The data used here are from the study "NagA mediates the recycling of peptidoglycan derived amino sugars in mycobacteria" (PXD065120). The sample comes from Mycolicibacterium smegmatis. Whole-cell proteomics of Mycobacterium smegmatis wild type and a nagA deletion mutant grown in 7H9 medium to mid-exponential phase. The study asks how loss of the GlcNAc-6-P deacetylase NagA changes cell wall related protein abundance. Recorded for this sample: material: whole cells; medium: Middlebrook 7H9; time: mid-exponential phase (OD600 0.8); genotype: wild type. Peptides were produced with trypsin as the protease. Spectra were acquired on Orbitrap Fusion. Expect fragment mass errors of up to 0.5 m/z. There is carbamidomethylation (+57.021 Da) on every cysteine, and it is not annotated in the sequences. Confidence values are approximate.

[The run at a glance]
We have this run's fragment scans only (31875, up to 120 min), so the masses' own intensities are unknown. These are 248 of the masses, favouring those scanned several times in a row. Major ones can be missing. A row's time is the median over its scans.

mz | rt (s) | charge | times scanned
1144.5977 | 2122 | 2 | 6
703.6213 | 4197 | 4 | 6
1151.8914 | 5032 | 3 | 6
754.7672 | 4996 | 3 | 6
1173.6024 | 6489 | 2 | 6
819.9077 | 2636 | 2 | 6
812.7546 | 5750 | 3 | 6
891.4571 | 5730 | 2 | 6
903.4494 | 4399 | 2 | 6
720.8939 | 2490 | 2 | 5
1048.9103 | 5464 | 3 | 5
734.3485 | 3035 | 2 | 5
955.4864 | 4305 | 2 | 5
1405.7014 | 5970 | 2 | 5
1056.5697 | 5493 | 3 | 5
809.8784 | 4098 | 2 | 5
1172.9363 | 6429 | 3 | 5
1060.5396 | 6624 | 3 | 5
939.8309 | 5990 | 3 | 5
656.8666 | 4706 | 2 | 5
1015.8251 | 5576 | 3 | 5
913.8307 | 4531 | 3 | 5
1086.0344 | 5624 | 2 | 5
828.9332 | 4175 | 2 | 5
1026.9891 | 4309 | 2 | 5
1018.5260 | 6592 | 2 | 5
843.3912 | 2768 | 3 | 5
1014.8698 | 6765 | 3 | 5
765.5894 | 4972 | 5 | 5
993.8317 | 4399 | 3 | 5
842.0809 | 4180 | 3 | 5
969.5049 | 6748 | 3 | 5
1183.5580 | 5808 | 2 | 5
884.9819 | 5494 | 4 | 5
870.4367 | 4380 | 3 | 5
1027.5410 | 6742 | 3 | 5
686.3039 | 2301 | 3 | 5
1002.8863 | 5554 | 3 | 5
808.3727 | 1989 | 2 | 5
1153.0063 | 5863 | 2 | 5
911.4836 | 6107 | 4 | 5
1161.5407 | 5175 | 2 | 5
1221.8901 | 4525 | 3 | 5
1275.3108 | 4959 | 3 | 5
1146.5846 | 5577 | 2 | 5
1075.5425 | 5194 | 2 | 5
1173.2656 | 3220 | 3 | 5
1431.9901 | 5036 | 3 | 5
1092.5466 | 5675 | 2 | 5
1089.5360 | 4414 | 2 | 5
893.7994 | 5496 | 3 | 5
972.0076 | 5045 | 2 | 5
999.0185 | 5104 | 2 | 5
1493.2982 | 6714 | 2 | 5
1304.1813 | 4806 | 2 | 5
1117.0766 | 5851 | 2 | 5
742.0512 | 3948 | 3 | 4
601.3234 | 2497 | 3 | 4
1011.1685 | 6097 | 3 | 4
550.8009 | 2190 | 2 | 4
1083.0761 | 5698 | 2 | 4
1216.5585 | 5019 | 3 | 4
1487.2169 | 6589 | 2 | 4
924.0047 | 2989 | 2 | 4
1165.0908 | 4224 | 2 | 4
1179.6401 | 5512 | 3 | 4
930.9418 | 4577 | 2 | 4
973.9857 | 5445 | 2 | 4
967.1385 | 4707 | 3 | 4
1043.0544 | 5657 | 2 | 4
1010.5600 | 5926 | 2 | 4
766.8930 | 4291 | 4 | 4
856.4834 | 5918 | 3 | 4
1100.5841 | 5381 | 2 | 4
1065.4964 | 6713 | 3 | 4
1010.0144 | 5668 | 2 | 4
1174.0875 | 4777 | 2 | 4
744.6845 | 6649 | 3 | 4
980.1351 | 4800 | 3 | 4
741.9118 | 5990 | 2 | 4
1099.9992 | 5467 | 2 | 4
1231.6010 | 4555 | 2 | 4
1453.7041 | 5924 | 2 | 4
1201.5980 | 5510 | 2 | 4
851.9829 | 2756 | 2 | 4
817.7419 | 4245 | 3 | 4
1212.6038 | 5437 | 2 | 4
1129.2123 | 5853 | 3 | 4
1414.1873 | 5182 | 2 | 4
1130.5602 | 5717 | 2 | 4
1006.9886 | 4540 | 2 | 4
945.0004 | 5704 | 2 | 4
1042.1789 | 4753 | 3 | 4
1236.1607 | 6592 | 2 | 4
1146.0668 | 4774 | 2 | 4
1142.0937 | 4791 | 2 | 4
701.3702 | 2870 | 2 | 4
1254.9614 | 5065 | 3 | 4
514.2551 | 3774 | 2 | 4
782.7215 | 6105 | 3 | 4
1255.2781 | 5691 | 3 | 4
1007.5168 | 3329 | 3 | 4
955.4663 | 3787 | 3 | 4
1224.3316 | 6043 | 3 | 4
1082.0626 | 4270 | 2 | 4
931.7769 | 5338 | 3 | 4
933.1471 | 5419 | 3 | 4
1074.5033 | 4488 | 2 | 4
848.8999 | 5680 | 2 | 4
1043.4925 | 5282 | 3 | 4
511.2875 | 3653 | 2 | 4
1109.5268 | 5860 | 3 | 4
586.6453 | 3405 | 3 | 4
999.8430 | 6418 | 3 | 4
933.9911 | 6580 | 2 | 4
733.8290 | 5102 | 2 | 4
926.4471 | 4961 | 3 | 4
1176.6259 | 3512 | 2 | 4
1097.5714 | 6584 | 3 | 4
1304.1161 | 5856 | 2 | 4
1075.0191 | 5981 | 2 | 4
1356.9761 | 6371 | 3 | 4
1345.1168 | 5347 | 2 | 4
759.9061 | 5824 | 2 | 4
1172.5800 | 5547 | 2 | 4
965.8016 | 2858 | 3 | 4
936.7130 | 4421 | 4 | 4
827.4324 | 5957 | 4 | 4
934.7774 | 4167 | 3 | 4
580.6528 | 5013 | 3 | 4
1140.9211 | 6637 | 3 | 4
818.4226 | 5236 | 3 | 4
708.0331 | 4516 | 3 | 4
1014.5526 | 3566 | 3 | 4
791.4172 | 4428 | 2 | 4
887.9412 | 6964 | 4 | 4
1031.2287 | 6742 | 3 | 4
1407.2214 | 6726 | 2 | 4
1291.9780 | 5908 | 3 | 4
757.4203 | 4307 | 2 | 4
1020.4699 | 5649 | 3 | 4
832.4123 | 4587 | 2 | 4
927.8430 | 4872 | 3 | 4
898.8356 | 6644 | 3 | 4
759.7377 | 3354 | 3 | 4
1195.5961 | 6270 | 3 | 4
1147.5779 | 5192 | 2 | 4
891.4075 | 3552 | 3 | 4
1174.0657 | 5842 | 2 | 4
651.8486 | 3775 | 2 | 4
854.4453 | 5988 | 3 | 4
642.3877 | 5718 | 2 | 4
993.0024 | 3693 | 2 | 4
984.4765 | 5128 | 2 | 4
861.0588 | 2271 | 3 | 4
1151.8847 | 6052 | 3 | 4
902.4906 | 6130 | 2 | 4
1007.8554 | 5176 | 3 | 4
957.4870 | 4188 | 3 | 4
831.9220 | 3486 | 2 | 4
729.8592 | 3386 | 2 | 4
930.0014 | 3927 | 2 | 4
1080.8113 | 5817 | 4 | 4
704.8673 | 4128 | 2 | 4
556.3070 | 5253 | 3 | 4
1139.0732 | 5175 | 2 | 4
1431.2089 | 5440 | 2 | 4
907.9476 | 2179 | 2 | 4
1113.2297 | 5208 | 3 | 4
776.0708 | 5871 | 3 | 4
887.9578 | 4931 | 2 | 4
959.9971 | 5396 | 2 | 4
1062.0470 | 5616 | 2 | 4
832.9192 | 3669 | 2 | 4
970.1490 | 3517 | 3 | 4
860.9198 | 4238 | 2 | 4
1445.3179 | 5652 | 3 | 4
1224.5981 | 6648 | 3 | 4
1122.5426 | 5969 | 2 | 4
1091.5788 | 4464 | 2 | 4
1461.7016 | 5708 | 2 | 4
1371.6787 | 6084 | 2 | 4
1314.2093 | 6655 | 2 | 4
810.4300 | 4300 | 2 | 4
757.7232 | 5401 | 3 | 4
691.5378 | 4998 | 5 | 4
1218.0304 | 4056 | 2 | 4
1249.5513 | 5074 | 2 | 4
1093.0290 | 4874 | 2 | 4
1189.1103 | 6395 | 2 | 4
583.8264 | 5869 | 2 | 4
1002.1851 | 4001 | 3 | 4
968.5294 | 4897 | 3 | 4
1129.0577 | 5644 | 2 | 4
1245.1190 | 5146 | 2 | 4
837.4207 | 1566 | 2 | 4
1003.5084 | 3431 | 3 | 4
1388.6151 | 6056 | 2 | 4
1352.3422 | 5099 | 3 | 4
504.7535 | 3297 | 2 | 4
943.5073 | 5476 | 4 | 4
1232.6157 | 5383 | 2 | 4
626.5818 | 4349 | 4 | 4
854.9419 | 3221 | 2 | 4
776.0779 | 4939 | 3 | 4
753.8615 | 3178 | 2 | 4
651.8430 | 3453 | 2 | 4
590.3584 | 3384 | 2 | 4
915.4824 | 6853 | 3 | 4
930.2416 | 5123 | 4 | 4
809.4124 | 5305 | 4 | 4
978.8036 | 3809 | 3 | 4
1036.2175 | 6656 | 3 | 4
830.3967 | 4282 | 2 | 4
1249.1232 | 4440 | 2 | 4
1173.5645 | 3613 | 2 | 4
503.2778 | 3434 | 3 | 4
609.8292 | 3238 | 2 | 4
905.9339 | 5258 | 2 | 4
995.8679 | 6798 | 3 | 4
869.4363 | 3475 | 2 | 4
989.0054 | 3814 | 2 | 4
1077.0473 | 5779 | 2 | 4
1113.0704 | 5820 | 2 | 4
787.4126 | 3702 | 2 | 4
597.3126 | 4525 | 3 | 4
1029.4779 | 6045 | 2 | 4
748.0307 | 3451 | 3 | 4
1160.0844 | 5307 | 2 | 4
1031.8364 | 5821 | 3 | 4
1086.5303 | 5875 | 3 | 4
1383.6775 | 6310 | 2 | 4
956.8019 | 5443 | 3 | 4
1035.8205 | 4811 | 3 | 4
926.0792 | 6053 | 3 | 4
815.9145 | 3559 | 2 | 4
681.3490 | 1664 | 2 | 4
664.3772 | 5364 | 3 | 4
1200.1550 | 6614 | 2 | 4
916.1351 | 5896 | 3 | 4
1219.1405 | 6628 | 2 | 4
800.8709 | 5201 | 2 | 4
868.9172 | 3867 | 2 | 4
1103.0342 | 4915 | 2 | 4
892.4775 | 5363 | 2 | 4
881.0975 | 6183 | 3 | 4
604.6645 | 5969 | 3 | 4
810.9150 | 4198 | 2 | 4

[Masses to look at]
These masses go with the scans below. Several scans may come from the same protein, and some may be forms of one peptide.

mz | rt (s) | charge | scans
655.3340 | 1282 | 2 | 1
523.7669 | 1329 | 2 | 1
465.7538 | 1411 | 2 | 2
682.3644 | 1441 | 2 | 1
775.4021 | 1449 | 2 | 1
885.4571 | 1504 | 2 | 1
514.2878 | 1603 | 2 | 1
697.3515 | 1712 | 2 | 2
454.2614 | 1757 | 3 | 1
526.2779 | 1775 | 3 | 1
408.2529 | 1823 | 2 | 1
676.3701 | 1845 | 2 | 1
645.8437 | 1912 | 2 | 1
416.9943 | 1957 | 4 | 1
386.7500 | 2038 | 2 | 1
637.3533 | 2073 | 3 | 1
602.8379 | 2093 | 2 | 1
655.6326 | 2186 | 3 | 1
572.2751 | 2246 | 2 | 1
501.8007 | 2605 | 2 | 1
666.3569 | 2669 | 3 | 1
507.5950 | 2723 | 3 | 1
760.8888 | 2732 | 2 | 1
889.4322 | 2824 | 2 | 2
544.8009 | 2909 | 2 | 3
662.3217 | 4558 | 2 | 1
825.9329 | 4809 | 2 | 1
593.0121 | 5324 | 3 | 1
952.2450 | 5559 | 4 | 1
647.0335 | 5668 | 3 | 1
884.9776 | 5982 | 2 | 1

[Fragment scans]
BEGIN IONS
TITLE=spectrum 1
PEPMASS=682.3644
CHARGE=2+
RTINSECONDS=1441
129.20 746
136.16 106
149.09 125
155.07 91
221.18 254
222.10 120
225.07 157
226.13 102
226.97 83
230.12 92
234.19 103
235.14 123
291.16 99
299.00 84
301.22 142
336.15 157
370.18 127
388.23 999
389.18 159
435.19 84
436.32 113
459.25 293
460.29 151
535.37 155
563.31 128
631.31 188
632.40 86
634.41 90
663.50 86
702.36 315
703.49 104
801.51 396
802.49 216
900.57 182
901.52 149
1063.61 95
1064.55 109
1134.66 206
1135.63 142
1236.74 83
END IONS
Ion assignments: y2 +SK = 234.19; y3 +G = 291.16; y4 +P = 388.23; y5 +A = 459.25; y7 +GD = 631.31; y8 +A = 702.36; y9 +V = 801.51; y10 +V = 900.57; y11 +Y = 1063.61; y12 +A = 1134.66; b2 +KT = 230.12; b3 +A = 301.22; b5 +YV = 563.31; y1-H2O = 129.20; y4-H2O = 370.18; a4 = 436.32; a5 = 535.37; a6 = 634.41; imm. Y = 136.16; y4 isotope = 389.18; y7 isotope = 632.40; y8 isotope = 703.49; y9 isotope = 802.49; y12 isotope = 1135.63
Plausible peptides:
1) KTAYVVAGDAPGSK (prob. 0.99)
Protein: DNA ligase A (ligA, A0QUW7)

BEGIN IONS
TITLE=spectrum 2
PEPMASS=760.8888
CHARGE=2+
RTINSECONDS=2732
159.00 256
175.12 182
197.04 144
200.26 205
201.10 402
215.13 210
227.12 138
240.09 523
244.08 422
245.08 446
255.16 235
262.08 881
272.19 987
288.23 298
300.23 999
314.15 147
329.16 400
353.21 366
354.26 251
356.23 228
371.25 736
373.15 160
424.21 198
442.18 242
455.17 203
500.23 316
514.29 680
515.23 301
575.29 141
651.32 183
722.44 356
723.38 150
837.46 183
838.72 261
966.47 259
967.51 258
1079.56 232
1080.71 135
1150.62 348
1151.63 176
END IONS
Ion assignments: y1 +R = 175.12; y2 +L = 288.23; y4 +PE = 514.29; y5 +H = 651.32; y6 +A = 722.44; y7 +D = 837.46; y8 +E = 966.47; y9 +L = 1079.56; y10 +A = 1150.62; b3 +ELQ = 371.25; b4 +A = 442.18; b3-H2O = 353.21; b4-H2O = 424.21; a2 = 215.13; y4 isotope = 515.23; y6 isotope = 723.38; y9 isotope = 1080.71; y10 isotope = 1151.63
Plausible peptides:
1) ELQALEDAHPELR (prob. 0.99)
Protein: DNA ligase A (ligA, A0QUW7)

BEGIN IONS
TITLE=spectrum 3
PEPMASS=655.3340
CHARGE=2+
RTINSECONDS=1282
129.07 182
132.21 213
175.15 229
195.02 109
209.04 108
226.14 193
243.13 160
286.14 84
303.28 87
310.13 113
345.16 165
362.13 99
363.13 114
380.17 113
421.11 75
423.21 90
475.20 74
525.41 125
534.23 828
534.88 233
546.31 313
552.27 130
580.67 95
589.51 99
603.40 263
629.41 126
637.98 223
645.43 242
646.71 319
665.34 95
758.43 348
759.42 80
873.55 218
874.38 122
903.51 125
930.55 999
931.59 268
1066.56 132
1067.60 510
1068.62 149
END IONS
Ion assignments: y1 +R = 175.15; y2 +Q = 303.28; y4 +TA = 475.20; y5 +A = 546.31; y6 +V = 645.43; y7 +I = 758.43; y8 +D = 873.55; y9 +G = 930.55; y10 +H = 1067.60; b2 +NQ = 243.13; b3 +H = 380.17; b5 +GD = 552.27; b6 +I = 665.34; y2-NH3 = 286.14; y11-H2O++ = 589.51; b2-NH3 = 226.14; b3-H2O = 362.13; b3-NH3 = 363.13; b5-H2O or y10++ = 534.23; prec-H2O++ = 646.71; y7 isotope = 759.42; y8 isotope = 874.38; y9 isotope = 931.59; y10 isotope = 1068.62
Plausible peptides:
1) NQHGDIVATAQR (prob. 0.99)
Protein: MaoC-like dehydratase (MSMEI_4597, I7FQM4)

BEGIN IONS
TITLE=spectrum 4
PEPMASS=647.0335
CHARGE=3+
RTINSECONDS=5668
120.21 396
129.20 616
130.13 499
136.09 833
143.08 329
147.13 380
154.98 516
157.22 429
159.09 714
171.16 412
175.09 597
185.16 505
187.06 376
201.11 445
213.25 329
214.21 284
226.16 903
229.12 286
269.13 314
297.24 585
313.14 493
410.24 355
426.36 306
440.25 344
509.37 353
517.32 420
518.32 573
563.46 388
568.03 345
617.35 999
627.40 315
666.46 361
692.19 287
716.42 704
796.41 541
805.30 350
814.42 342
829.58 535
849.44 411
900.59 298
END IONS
Ion assignments: y1 +K = 147.13; y5 = 518.32; y6 +V = 617.35; y7 +V = 716.42; y8 +L = 829.58; y9 +A = 900.59; y12++ +PGA = 563.46; y17++ = 805.30; b8 = 814.42; b3-H2O = 313.14
Plausible peptides:
1) QTTLGELAPGAALVVNVASK (prob. 0.90)
Protein: Glutathione peroxidase (MSMEI_5679, I7GFS6)

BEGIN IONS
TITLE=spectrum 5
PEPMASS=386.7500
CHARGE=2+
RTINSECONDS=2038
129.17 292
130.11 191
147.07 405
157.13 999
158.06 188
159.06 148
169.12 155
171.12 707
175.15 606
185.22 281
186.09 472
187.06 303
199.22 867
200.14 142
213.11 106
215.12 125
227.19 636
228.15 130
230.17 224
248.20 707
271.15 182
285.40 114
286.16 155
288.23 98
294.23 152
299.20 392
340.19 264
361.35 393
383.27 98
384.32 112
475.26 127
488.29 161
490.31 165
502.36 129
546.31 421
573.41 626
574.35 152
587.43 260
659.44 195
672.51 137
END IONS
Ion assignments: y1 +K = 147.07; y2 +T = 248.20; y3 +L = 361.35; y4 +N = 475.26; y5 +A = 546.31; y6 +L = 659.44; b2 +LL = 227.19; y1-H2O = 129.17; y2-H2O = 230.17; a2 = 199.22; a4 = 384.32
Plausible peptides:
1) LLANLTK (prob. 0.99)
Protein: DNA ligase A (ligA, A0QUW7)

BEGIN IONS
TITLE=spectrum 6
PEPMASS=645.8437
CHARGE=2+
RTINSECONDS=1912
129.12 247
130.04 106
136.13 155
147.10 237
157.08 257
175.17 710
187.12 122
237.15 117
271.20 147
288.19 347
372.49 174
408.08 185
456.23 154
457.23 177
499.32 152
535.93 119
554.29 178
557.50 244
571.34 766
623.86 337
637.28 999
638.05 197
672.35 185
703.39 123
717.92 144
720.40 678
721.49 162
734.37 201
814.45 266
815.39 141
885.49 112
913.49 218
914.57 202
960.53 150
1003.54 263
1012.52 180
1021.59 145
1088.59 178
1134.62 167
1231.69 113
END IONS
Ion assignments: y1 +R = 175.17; y2 +I = 288.19; y5 +PAT = 557.50; y6 +Y = 720.40; y9 +GED = 1021.59; y10 +L = 1134.62; b4 = 456.23; b5 +D = 571.34; b6 +Y = 734.37; b9 +PAT = 1003.54; y1-H2O = 157.08; y2-NH3 = 271.20; y6-NH3 = 703.39; b5-NH3 = 554.29; b7-NH3 = 814.45; b8-NH3 = 885.49; a1 = 129.12; a10 = 1088.59; prec-H2O++ = 637.28; imm. Y = 136.13; y6 isotope = 721.49; b7-NH3 isotope = 815.39
Plausible peptides:
1) RLGEDYPATIR (prob. 0.99)
Protein: OsmC-like protein (MSMEG_2421, A0QV23)

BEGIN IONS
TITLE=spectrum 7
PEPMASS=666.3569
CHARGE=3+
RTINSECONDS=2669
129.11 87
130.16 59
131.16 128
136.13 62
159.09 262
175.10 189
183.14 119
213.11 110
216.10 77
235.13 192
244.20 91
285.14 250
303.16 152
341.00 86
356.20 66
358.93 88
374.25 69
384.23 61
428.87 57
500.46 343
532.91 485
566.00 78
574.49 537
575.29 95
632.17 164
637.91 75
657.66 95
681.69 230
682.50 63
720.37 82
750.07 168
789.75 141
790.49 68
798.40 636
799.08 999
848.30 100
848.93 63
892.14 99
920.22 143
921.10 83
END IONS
Ion assignments: y1 +R = 175.10; y6 = 720.37; y10++ = 574.49; y11++ +D = 632.17; y12++ +V = 681.69; y13++ +H = 750.07; y13+++ = 500.46; y14++ +P = 798.40; y14+++ = 532.91; y15++ +V = 848.30; y17++ +GS = 920.22; b2 +SA = 159.09; b3 +G = 216.10; b4 +S = 303.16; b4-H2O = 285.14; b5-H2O = 384.23; a2 = 131.16; a5 = 374.25; imm. Y = 136.13
Plausible peptides:
1) SAGSVPHVDGLTRPTYALR (prob. 0.99)
Protein: Enoyl-CoA hydratase (echA12, I7G1B9)

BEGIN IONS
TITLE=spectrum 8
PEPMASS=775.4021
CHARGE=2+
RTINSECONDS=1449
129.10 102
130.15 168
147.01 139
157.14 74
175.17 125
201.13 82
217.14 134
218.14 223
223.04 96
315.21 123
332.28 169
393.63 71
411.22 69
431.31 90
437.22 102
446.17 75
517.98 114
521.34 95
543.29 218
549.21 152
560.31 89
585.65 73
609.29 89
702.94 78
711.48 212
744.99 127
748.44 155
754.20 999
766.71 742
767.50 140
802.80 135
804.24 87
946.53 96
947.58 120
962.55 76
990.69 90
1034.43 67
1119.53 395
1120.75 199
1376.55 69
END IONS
Ion assignments: y1 +K = 147.01; y2 +A = 218.14; y3 +N = 332.28; y4 +V = 431.31; y5 +E = 560.31; b4 = 549.21; b7 +PTG = 804.24; b8++ +S = 446.17; b9 +V = 990.69; b10 +E = 1119.53; y1-NH3 = 130.15; y2-NH3 = 201.13; y3-NH3 = 315.21; y5-NH3 = 543.29; y13-NH3 = 1376.55; a4 = 521.34; a9 = 962.55; a1 or y1-H2O = 129.10; prec-H2O++ = 766.71
Plausible peptides:
1) RYTQPTGSVEVNAK (prob. 0.99)
Protein: CalR5 (MSMEI_4353, I7FQ28)

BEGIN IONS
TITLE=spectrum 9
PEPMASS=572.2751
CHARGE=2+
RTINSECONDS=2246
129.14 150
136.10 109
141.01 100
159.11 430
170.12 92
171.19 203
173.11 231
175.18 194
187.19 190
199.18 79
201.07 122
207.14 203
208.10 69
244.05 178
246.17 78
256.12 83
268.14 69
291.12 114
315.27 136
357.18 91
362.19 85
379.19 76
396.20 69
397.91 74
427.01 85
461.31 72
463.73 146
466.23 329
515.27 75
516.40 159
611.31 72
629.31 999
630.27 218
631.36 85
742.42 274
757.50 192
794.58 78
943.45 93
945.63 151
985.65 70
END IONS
Ion assignments: y1 +R = 175.18; y4 +GYA = 466.23; y5 +Y = 629.31; y5++ = 315.27; y6 +L = 742.42; y8 +DQ = 985.65; b2 +GT = 159.11; b5 +DQL = 515.27; y5-H2O = 611.31; b2-H2O = 141.01; b3-H2O = 256.12; imm. Y = 136.10; y5 isotope = 630.27
Plausible peptides:
1) GTDQLYGYAR (prob. 0.99)
Protein: CalR5 (MSMEI_4353, I7FQ28)

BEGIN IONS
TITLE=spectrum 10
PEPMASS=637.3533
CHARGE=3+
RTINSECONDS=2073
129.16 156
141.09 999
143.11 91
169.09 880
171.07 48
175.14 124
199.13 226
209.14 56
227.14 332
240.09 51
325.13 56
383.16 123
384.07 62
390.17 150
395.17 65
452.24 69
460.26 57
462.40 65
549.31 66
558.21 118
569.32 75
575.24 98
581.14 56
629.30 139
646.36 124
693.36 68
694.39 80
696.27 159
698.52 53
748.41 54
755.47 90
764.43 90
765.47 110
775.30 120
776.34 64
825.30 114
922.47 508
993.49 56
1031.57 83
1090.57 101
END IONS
Ion assignments: y1 +R = 175.14; y13++ = 698.52; y14++ +V = 748.41; b2 +VA = 171.07; y8-H2O = 922.47; a2 = 143.11
Plausible peptides:
1) VAGSTVGLATLHNASEVKR (prob. 0.90)
Protein: DNA ligase A (ligA, A0QUW7)

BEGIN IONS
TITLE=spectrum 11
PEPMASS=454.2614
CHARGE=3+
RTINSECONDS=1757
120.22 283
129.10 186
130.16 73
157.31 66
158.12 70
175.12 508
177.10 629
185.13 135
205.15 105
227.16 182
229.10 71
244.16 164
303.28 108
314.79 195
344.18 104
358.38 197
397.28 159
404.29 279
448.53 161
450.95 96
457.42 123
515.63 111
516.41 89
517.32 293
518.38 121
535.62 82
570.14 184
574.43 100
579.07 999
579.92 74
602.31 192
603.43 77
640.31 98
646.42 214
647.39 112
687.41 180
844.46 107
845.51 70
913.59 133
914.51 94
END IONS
Ion assignments: y1 +R = 175.12; y2 +K = 303.28; y3 +T = 404.29; y5 +EL = 646.42; y8 +PGI = 913.59; y8++ = 457.42; y9++ +R = 535.62; y10++ +S = 579.07; b2 +GF = 205.15; b6 = 602.31; b7++ +I = 358.38; b8 +E = 844.46; y1-NH3 = 158.12; a2 = 177.10; y4 or a5 = 517.32; imm. F = 120.22; b6 isotope = 603.43; y5 isotope = 647.39; b8 isotope = 845.51; y8 isotope = 914.51
Plausible peptides:
1) GFSRPGIELTKR (prob. 0.99)
Protein: Enoyl-CoA hydratase (echA12, I7G1B9)

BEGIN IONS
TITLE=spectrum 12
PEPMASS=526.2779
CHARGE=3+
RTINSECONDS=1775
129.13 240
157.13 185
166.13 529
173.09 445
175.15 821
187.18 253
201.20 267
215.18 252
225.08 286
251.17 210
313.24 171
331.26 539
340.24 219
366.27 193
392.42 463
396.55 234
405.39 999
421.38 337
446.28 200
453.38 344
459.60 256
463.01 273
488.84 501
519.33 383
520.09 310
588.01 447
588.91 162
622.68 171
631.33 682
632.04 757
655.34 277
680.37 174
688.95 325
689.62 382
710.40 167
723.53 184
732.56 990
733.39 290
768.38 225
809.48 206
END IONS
Ion assignments: y1 +R = 175.15; y2 +R = 331.26; y2++ = 166.13; y3 +D = 446.28; y6 +IHI = 809.48; y6++ = 405.39; y7++ +D = 463.01; y8++ +L = 519.33; y9++ +H = 588.01; y9+++ = 392.42; y10++ +S = 631.33; y10+++ = 421.38; y11++ +D = 688.95; y12++ +S = 732.56; y12+++ = 488.84; b2 +LS = 201.20; b7 = 768.38; y1-H2O = 157.13; y2-H2O = 313.24; y12-H2O++ = 723.53; a2 = 173.09
Plausible peptides:
1) LSDSHLDIHIDRR (prob. 0.99)
Protein: tRNA threonylcarbamoyladenosine biosynthesis protein TsaE (MSMEG_1577, A0QSR8)

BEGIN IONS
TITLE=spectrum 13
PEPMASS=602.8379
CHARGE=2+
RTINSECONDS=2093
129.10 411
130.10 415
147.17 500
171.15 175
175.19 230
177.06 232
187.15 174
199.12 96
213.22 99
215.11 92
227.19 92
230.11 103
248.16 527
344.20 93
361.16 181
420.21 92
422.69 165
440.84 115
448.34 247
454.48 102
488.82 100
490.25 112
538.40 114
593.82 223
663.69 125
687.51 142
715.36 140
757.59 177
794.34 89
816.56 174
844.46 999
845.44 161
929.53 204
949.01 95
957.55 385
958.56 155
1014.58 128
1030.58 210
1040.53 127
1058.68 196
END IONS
Against scan 11, the neutral mass is about 156.10 Da lighter. Recurring here: scan 11's b8. Shifted by that mass: that scan's y2 to 147.17 (y1 here), y3 to 248.16 (y2 here), y5 to 490.25 (y4 here), y8 to 757.59 (y7 here).
Ion assignments: y1 +K = 147.17; y2 +T = 248.16; y3 +L = 361.16; y4 +E = 490.25; y7 +PGI = 757.59; b4 = 448.34; b7 +PGI = 715.36; b8 +E = 844.46; b9 +L = 957.55; b10 +T = 1058.68; y1-H2O = 129.10; y1-NH3 = 130.10; y2-H2O = 230.11; y3-NH3 = 344.20; b2-H2O = 187.15; b10-H2O = 1040.53; a2 = 177.06; a4 = 420.21; prec-H2O++ = 593.82; b8 isotope = 845.44; b9 isotope = 958.56
Plausible peptides:
1) GFSRPGIELTK (prob. 0.99)
Protein: Enoyl-CoA hydratase (echA12, I7G1B9)

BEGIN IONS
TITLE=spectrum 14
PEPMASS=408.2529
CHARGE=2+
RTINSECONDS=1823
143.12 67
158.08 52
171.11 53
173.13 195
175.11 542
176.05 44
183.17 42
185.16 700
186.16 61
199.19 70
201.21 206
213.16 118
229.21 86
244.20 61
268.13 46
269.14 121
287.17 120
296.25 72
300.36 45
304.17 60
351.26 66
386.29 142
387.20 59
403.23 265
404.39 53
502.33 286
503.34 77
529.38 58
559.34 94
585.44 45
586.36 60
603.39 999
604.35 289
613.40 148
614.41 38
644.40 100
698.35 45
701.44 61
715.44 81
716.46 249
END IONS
Ion assignments: y1 +R = 175.11; y2 +E = 304.17; y3 +V = 403.23; y4 +V = 502.33; y5 +T = 603.39; y6 +L = 716.46; b2 +VL = 213.16; y1-NH3 = 158.08; y2-NH3 = 287.17; y3-NH3 = 386.29; y5-H2O = 585.44; y5-NH3 = 586.36; y6-H2O = 698.35; b3-H2O = 296.25; a2 = 185.16; a6 = 613.40; y3 isotope = 404.39; y4 isotope = 503.34; y5 isotope = 604.35
Plausible peptides:
1) VLTVVER (prob. 0.99)
Protein: OsmC-like protein (MSMEG_2421, A0QV23)

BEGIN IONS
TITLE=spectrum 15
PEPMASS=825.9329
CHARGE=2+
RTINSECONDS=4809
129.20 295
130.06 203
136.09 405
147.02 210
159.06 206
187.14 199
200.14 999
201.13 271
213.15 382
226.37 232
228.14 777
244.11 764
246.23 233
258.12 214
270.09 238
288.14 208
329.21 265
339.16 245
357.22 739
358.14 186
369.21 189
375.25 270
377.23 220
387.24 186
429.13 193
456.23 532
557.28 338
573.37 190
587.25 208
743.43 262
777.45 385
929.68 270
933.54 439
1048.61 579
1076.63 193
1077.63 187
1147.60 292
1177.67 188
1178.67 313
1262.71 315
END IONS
Ion assignments: y1 +K = 147.02; y2 +P = 244.11; y3 +L = 357.22; y4 +V = 456.23; y5 +T = 557.28; y7 +AD = 743.43; y9 +SV = 929.68; y10 +F = 1076.63; y11 +T = 1177.67; b3 +SGT = 246.23; b4 +E = 375.25; y1-H2O = 129.20; y3-H2O = 339.16; b3-H2O = 228.14; y3 isotope = 358.14
Plausible peptides:
1) SGTEVTFSVADTVLPK (prob. 0.99)
Protein: OsmC-like protein (MSMEG_2421, A0QV23)

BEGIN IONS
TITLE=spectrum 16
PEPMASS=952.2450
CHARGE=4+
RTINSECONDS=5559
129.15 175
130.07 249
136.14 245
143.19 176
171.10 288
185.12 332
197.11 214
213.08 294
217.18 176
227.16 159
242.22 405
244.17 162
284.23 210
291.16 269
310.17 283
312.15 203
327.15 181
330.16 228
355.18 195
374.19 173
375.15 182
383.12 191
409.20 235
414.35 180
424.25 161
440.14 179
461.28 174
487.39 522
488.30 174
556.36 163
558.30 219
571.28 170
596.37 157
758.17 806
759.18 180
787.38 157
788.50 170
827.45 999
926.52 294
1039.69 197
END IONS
Ion assignments: y3 +SGK = 291.16; y5 +PV = 487.39; y5++ = 244.17; y6 +A = 558.30; y15++ = 758.17; y26+++ = 827.45; b2 +AV = 171.10; b3 +A = 242.22; b4 +L = 355.18; b6 +SE = 571.28; b22++ = 1039.69; y1-H2O = 129.15; y1-NH3 = 130.07; b5-H2O = 424.25; a2 = 143.19; y5 isotope = 488.30
Plausible peptides:
1) AVALSEIPDPVFSAGMVGHGAAVDPPHEVVQAVAPVSGK (prob. 0.90)
Protein: Beta-glucoside-specific EII permease (MSMEG_2117, A0QU87)

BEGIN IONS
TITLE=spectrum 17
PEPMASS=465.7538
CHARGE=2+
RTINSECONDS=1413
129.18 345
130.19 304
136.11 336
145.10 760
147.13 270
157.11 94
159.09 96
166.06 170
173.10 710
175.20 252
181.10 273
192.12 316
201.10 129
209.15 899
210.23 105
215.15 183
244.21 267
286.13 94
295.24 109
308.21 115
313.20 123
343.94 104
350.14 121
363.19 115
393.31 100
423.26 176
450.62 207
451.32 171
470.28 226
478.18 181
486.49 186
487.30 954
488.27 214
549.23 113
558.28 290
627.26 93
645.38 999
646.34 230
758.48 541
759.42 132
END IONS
Ion assignments: y1 +R = 175.20; y5 = 487.30; y5++ = 244.21; y6 +A = 558.28; y7 +S = 645.38; y8 +L = 758.48; b2 +TA = 173.10; b3 +L = 286.13; y1-H2O = 157.11; y5-NH3 = 470.28; a2 = 145.10; y5 isotope = 488.27; y7 isotope = 646.34; y8 isotope = 759.42
Plausible peptides:
1) TALSAPGGTR (prob. 0.99)
Protein: CalR5 (MSMEI_4353, I7FQ28)

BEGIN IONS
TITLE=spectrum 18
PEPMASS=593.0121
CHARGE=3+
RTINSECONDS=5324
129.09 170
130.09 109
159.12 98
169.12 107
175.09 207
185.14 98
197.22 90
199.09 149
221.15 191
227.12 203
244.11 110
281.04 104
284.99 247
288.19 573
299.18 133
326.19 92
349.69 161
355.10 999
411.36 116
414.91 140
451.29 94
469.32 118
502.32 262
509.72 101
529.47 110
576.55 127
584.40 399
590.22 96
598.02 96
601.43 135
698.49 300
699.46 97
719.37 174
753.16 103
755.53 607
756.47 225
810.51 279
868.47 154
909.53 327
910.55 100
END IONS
Ion assignments: y1 +R = 175.09; y2 +L = 288.19; y4 +VD = 502.32; y5 +V = 601.43; y6 +P = 698.49; y7 +G = 755.53; y8 +L = 868.47; b3++ +KAG = 129.09; b6 +DVI = 584.40; b8 +PE = 810.51; b9 +V = 909.53; b4-NH3 = 355.10; y6 isotope = 699.46; y7 isotope = 756.47; b9 isotope = 910.55
Plausible peptides:
1) KAGDVIPEVLGPVVDLR (prob. 0.99)
Protein: DNA ligase A (ligA, A0QUW7)

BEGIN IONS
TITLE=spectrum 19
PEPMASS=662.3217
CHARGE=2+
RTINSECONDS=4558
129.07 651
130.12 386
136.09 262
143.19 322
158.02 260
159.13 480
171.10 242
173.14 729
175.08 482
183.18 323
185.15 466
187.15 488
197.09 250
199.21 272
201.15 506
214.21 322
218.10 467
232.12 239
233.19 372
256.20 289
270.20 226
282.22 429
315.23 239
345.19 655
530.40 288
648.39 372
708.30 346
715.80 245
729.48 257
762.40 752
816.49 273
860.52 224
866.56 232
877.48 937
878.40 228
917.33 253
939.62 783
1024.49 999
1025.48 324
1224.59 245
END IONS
Ion assignments: y1 +R = 175.08; y2 +G = 232.12; y3 +I = 345.19; y6 +GMD = 648.39; y7 +N = 762.40; y8 +D = 877.48; y9 +F = 1024.49; y11 +SI = 1224.59; b2 +VS = 187.15; y2-H2O = 214.21; b3-H2O = 282.22; a2 = 159.13; y8 isotope = 878.40; y9 isotope = 1025.48
Plausible peptides:
1) VSIFDNGMDIGR (prob. 0.99)
Protein: CalR5 (MSMEI_4353, I7FQ28)

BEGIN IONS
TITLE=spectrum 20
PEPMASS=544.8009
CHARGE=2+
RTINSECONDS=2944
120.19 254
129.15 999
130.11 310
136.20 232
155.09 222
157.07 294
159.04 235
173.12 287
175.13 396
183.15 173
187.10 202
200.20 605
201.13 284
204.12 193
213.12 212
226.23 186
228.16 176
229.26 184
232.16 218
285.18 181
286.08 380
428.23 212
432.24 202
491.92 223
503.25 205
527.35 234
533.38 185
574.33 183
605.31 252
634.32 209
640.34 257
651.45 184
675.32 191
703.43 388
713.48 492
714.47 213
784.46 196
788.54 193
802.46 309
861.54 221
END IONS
Ion assignments: y2 +GK = 204.12; y4 +LD = 432.24; y5 +T = 533.38; y6 +T = 634.32; y8 +NL = 861.54; b2 +NI = 228.16; y1-H2O = 129.15; y2-NH3 = 187.10; b6-NH3 = 640.34; a2 = 200.20
Plausible peptides:
1) NINLTTLDGK (prob. 0.99)
Protein: Glutathione peroxidase (MSMEI_5679, I7GFS6)

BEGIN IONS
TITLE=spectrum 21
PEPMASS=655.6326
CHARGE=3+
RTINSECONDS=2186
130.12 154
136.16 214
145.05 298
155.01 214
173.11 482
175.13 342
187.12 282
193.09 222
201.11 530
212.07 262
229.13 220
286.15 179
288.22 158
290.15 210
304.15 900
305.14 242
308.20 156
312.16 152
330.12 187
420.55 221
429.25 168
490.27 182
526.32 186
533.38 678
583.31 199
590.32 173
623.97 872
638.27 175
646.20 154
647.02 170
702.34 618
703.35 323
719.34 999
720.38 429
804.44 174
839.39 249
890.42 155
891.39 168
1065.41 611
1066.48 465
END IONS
Ion assignments: y1 +R = 175.13; y2 +E = 304.15; y4 +AD = 490.27; y6 +PD = 702.34; y7 +H = 839.39; y9 +PE = 1065.41; y9++ = 533.38; b2 +AT = 173.11; y2-H2O = 286.15; b2-H2O = 155.01; b3-H2O = 212.07; a2 = 145.05; y6 isotope = 703.35; y9 isotope = 1066.48
Plausible peptides:
1) ATGEVEAELPEHPDADER (prob. 0.90)
Protein: DNA ligase A (ligA, A0QUW7)

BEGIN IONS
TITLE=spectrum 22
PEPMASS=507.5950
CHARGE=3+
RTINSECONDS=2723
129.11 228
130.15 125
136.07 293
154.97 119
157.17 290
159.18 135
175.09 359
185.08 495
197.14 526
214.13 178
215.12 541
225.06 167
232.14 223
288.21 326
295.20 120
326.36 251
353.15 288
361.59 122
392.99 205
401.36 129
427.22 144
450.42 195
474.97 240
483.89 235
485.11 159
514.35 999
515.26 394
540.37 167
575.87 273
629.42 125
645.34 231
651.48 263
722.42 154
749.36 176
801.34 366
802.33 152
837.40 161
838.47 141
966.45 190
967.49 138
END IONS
The same neutral mass as scan 2, in a different charge state and at about the same time. Recurring here: that scan's y1, y2, y4, y5, y6, y7 and y8.
Ion assignments: y1 +R = 175.09; y2 +L = 288.21; y4 +PE = 514.35; y5 +H = 651.48; y5++ = 326.36; y6 +A = 722.42; y6++ = 361.59; y7 +D = 837.40; y8 +E = 966.45; y8++ = 483.89; y9++ +L = 540.37; y10++ +A = 575.87; y1-H2O = 157.17; b2-H2O = 225.06; a2 = 215.12; y4 isotope = 515.26; y8 isotope = 967.49
Plausible peptides:
1) ELQALEDAHPELR (prob. 0.99)
Protein: DNA ligase A (ligA, A0QUW7)

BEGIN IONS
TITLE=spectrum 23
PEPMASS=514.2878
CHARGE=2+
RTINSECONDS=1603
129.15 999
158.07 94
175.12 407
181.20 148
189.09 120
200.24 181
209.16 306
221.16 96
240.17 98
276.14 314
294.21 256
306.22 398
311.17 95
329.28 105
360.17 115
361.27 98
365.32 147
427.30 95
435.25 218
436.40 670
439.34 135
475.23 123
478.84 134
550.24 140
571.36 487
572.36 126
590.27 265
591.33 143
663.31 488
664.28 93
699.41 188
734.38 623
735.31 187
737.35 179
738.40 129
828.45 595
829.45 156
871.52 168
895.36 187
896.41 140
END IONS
Ion assignments: y1 +R = 175.12; y4 +PLW = 571.36; y5 +Q = 699.41; y6 +E = 828.45; y7++ +K = 478.84; b2 +AK = 200.24; b3 +E = 329.28; b7++ = 427.30; y1-NH3 = 158.07; b3-H2O = 311.17; b4-H2O = 439.34; y4 isotope = 572.36; y6 isotope = 829.45
Plausible peptides:
1) AKEQPLWR (prob. 0.99)
Protein: DNA ligase A (ligA, A0QUW7)

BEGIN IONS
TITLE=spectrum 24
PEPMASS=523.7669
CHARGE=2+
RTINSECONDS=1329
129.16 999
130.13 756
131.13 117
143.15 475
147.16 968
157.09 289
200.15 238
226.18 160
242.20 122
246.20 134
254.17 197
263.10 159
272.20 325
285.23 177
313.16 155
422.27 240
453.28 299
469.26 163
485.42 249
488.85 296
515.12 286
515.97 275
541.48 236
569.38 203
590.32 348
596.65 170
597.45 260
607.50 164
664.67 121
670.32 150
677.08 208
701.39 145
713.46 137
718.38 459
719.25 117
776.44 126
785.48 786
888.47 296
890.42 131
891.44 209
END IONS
Ion assignments: y1 +K = 147.16; y5++ = 313.16; y8 +PPA = 890.42; b2 +RP = 254.17; b4 +PA = 422.27; b5 +F = 569.38; b5++ = 285.23; b6 +T = 670.32; b7 +D = 785.48; a1 = 129.16; a2 = 226.18
Plausible peptides:
1) RPPAFTDDK (prob. 0.99)
Protein: Enoyl-CoA hydratase (echA12, I7G1B9)

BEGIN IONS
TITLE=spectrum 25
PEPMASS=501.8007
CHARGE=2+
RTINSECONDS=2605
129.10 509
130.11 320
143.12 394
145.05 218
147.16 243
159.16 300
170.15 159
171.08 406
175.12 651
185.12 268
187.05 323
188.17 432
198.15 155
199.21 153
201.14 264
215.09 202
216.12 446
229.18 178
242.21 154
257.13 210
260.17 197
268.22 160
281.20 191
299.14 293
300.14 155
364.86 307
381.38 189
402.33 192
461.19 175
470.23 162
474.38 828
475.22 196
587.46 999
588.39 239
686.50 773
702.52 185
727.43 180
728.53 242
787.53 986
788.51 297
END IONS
Ion assignments: y1 +R = 175.12; y4 +SIV = 474.38; y5 +I = 587.46; y6 +V = 686.50; y7 +T = 787.53; b2 +NT = 216.12; y2-NH3 = 257.13; b2-H2O = 198.15; b3-H2O = 299.14; a2 = 188.17; y4 isotope = 475.22; y5 isotope = 588.39; y7 isotope = 788.51
Plausible peptides:
1) NTTVISIVR (prob. 0.99)
Protein: CalR5 (MSMEI_4353, I7FQ28)

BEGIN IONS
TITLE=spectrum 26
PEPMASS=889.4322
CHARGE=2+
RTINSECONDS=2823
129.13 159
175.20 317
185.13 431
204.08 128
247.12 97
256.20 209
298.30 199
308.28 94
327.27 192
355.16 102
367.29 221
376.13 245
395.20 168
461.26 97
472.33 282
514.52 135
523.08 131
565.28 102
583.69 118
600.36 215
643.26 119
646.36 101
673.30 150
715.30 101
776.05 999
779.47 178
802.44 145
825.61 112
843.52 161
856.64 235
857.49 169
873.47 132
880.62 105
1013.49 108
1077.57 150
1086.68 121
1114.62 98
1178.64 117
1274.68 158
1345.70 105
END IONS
Ion assignments: y1 +R = 175.20; y4 +PLS = 472.33; y6 +DQ = 715.30; y7 +S = 802.44; y8 +A = 873.47; y10 +GM(+15.99) = 1077.57; b2 +IA = 185.13; b3 +L = 298.30; b6 or y5 = 600.36; y11 or b12 = 1178.64; prec-H2O++ = 880.62
Plausible peptides:
1) IALAACTGM(+15.99)ASDQPLSR (prob. 0.99)
Protein: OsmC-like protein (MSMEG_2421, A0QV23)

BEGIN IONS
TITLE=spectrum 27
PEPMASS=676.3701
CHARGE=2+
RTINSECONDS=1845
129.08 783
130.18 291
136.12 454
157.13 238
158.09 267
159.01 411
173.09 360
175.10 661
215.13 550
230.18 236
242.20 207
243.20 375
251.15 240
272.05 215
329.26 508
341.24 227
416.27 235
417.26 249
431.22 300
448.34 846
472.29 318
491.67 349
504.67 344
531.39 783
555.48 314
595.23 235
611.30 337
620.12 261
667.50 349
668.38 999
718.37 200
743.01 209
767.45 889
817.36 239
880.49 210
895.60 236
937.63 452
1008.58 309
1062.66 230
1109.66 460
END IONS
Ion assignments: y1 +R = 175.10; y3 +PG = 329.26; y5 +TT = 531.39; y6 +H = 668.38; y7 +V = 767.45; y8 +L = 880.49; y9 +G = 937.63; y10 +A = 1008.58; y11 +T = 1109.66; y11++ = 555.48; y12++ +E = 620.12; b2 +LE = 243.20; b5 +TAG = 472.29; y1-H2O = 157.13; y1-NH3 = 158.09; a2 = 215.13; prec-H2O++ = 667.50
Plausible peptides:
1) LETAGLVHTTPGR (prob. 0.99)
Protein: Probable transcriptional regulator YdhC (MSMEG_6738, A0R708)

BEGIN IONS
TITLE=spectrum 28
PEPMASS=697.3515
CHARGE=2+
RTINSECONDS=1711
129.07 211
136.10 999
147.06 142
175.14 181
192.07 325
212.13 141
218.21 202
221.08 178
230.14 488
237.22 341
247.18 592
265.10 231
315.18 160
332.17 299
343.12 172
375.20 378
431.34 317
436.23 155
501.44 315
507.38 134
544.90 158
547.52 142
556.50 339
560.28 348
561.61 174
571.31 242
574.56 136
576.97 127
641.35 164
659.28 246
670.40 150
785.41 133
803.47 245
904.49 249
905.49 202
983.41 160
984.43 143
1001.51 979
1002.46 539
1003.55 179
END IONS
Relative to scan 8, the neutral mass is about 156.10 Da lighter. The peaks in common include scan 8's y1, y2, y3, y4 and y5.
Ion assignments: y1 +K = 147.06; y2 +A = 218.21; y3 +N = 332.17; y4 +V = 431.34; y5 +E = 560.28; y6 +V = 659.28; y8 +GS = 803.47; y9 +T = 904.49; y10 +P = 1001.51; y10++ = 501.44; b2 +YT = 265.10; y1-H2O = 129.07; y3-NH3 = 315.18; y6-H2O = 641.35; y8-H2O = 785.41; y10-H2O = 983.41; b2-H2O = 247.18; b3-H2O = 375.20; a2 = 237.22; y10 isotope = 1002.46
Plausible peptides:
1) YTQPTGSVEVNAK (prob. 0.99)
Protein: CalR5 (MSMEI_4353, I7FQ28)

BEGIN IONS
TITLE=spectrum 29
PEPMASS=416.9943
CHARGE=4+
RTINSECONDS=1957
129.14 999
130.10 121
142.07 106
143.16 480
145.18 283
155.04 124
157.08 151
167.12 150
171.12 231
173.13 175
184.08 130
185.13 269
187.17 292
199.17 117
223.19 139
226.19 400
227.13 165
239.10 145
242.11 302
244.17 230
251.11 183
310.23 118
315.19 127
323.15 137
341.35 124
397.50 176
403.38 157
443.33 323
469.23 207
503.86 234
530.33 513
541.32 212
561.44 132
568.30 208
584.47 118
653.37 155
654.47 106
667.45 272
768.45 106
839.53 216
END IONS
Ion assignments: y7++ = 443.33; b2 +SR = 244.17; b3++ +P = 171.12; b6 +GVA = 568.30; y1-H2O = 157.08; b2-H2O = 226.19; b3-H2O or y8-H2O+++ = 323.15; b7++ or b3 = 341.35
Plausible peptides:
1) SRPGVALVTLNRPER (prob. 0.90)
Protein: Enoyl-CoA hydratase (echA12, I7G1B9)

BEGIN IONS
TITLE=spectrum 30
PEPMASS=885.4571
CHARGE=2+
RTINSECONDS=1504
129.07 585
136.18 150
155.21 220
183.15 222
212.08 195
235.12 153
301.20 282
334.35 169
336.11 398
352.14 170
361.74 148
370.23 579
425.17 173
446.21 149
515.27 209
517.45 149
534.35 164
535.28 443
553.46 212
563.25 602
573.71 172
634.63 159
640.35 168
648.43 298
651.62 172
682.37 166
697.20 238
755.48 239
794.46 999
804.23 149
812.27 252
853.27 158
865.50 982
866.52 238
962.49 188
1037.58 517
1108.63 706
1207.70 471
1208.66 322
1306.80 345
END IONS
Relative to scan 1, the neutral mass is about 406.19 Da heavier. Recurring here: that scan's b3 and b5. Moved by the same mass: that scan's y2 to 640.35 (y5 here), y4 to 794.46 (y7 here), y5 to 865.50 (y8 here), y7 to 1037.58 (y10 here), y8 to 1108.63 (y11 here).
Ion assignments: y3 +YDK = 425.17; y4 +K = 553.46; y5 +S = 640.35; y7 +PG = 794.46; y8 +A = 865.50; y10 +GD = 1037.58; y11 +A = 1108.63; y12 +V = 1207.70; y13 +V = 1306.80; b3 +KTA = 301.20; b5 +YV = 563.25; y1-H2O = 129.07; y9-H2O = 962.49; b2-H2O = 212.08; b4-H2O = 446.21; a5 or y4-H2O = 535.28; imm. Y = 136.18; y8 isotope = 866.52; y12 isotope = 1208.66
Plausible peptides:
1) KTAYVVAGDAPGSKYDK (prob. 0.99)
Protein: DNA ligase A (ligA, A0QUW7)

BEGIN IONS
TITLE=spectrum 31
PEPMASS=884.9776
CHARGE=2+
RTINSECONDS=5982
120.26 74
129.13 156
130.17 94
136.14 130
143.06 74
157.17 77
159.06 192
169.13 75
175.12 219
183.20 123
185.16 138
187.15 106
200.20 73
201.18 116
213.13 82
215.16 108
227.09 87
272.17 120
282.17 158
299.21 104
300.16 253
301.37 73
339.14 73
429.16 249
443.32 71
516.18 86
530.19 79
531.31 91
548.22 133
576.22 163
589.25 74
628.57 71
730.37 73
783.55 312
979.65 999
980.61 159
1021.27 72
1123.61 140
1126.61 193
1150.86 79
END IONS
Ion assignments: y1 +R = 175.12; y4 +LEV = 516.18; y7 +PAV = 783.55; y9 +PV = 979.65; y10 +F = 1126.61; y11++ +E = 628.57; b2 +LT = 215.16; y1-H2O = 157.17; a2 = 187.15; imm. F = 120.26; y9 isotope = 980.61
Plausible peptides:
1) LTPSDEFPVPAVLEVR (prob. 0.90)
Protein: DNA ligase A (ligA, A0QUW7)

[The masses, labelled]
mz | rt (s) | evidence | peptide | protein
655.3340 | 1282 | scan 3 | NQHGDIVATAQR | MaoC-like dehydratase (I7FQM4)
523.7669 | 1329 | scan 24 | RPPAFTDDK | echA12
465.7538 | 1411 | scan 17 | TALSAPGGTR | CalR5 (I7FQ28)
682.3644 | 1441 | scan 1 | KTAYVVAGDAPGSK | ligA
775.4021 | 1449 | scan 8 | RYTQPTGSVEVNAK | CalR5 (I7FQ28)
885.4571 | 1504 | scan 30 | KTAYVVAGDAPGSKYDK | ligA
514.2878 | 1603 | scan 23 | AKEQPLWR | ligA
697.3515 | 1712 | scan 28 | YTQPTGSVEVNAK | CalR5 (I7FQ28)
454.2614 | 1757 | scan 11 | GFSRPGIELTKR | echA12
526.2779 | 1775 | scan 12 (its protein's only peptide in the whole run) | LSDSHLDIHIDRR | tRNA threonylcarbamoyladenosine biosynthesis protein TsaE (A0QSR8) (rests on one peptide)
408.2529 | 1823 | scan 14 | VLTVVER | OsmC-like protein (A0QV23)
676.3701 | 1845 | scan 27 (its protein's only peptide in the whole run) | LETAGLVHTTPGR | Probable transcriptional regulator YdhC (A0R708) (rests on one peptide)
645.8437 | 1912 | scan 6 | RLGEDYPATIR | OsmC-like protein (A0QV23)
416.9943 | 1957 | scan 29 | SRPGVALVTLNRPER | echA12
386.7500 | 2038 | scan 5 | LLANLTK | ligA
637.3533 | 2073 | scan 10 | VAGSTVGLATLHNASEVKR | ligA
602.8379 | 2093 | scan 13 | GFSRPGIELTK | echA12
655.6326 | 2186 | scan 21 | ATGEVEAELPEHPDADER | ligA
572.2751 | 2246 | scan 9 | GTDQLYGYAR | CalR5 (I7FQ28)
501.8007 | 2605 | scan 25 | NTTVISIVR | CalR5 (I7FQ28)
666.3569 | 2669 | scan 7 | SAGSVPHVDGLTRPTYALR | echA12
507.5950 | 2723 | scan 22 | ELQALEDAHPELR | ligA
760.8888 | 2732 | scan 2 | ELQALEDAHPELR | ligA
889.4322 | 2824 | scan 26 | IALAACTGM(+15.99)ASDQPLSR | OsmC-like protein (A0QV23)
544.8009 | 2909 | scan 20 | NINLTTLDGK | Glutathione peroxidase (I7GFS6)
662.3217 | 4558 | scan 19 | VSIFDNGMDIGR | CalR5 (I7FQ28)
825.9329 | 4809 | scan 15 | SGTEVTFSVADTVLPK | OsmC-like protein (A0QV23)
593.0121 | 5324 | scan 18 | KAGDVIPEVLGPVVDLR | ligA
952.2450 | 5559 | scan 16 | AVALSEIPDPVFSAGMVGHGAAVDPPHEVVQAVAPVSGK | Beta-glucoside-specific EII permease (A0QU87)
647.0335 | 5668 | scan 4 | QTTLGELAPGAALVVNVASK | Glutathione peroxidase (I7GFS6)
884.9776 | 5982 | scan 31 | LTPSDEFPVPAVLEVR | ligA

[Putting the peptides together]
- Scans 1, 2, 5, 10, 18, 21, 22, 23, 30 and 31: 9 peptides of DNA ligase A (ligA, A0QUW7). These scans cover residues 5-22, 58-70, 175-190, 366-384, 397-413, 521-535 and 657-673 of its 701 residues.
- Scans 4 and 20: 2 peptides of Glutathione peroxidase (MSMEI_5679, I7GFS6). These scans cover residues 5-34 of its 161 residues.
- Scans 6, 14, 15 and 26: 4 peptides of OsmC-like protein (MSMEG_2421, A0QV23). These scans cover residues 43-70, 104-110 and 124-139 of its 139 residues.
- Scans 7, 11, 13, 24 and 29: 5 peptides of Enoyl-CoA hydratase (echA12, I7G1B9). These scans cover residues 15-29, 74-92, 213-224 and 267-275 of its 275 residues.
- Scans 8, 9, 17, 19, 25 and 28: 6 peptides of CalR5 (MSMEI_4353, I7FQ28). These scans cover residues 50-58, 136-145, 162-175, 250-259 and 295-306 of its 453 residues.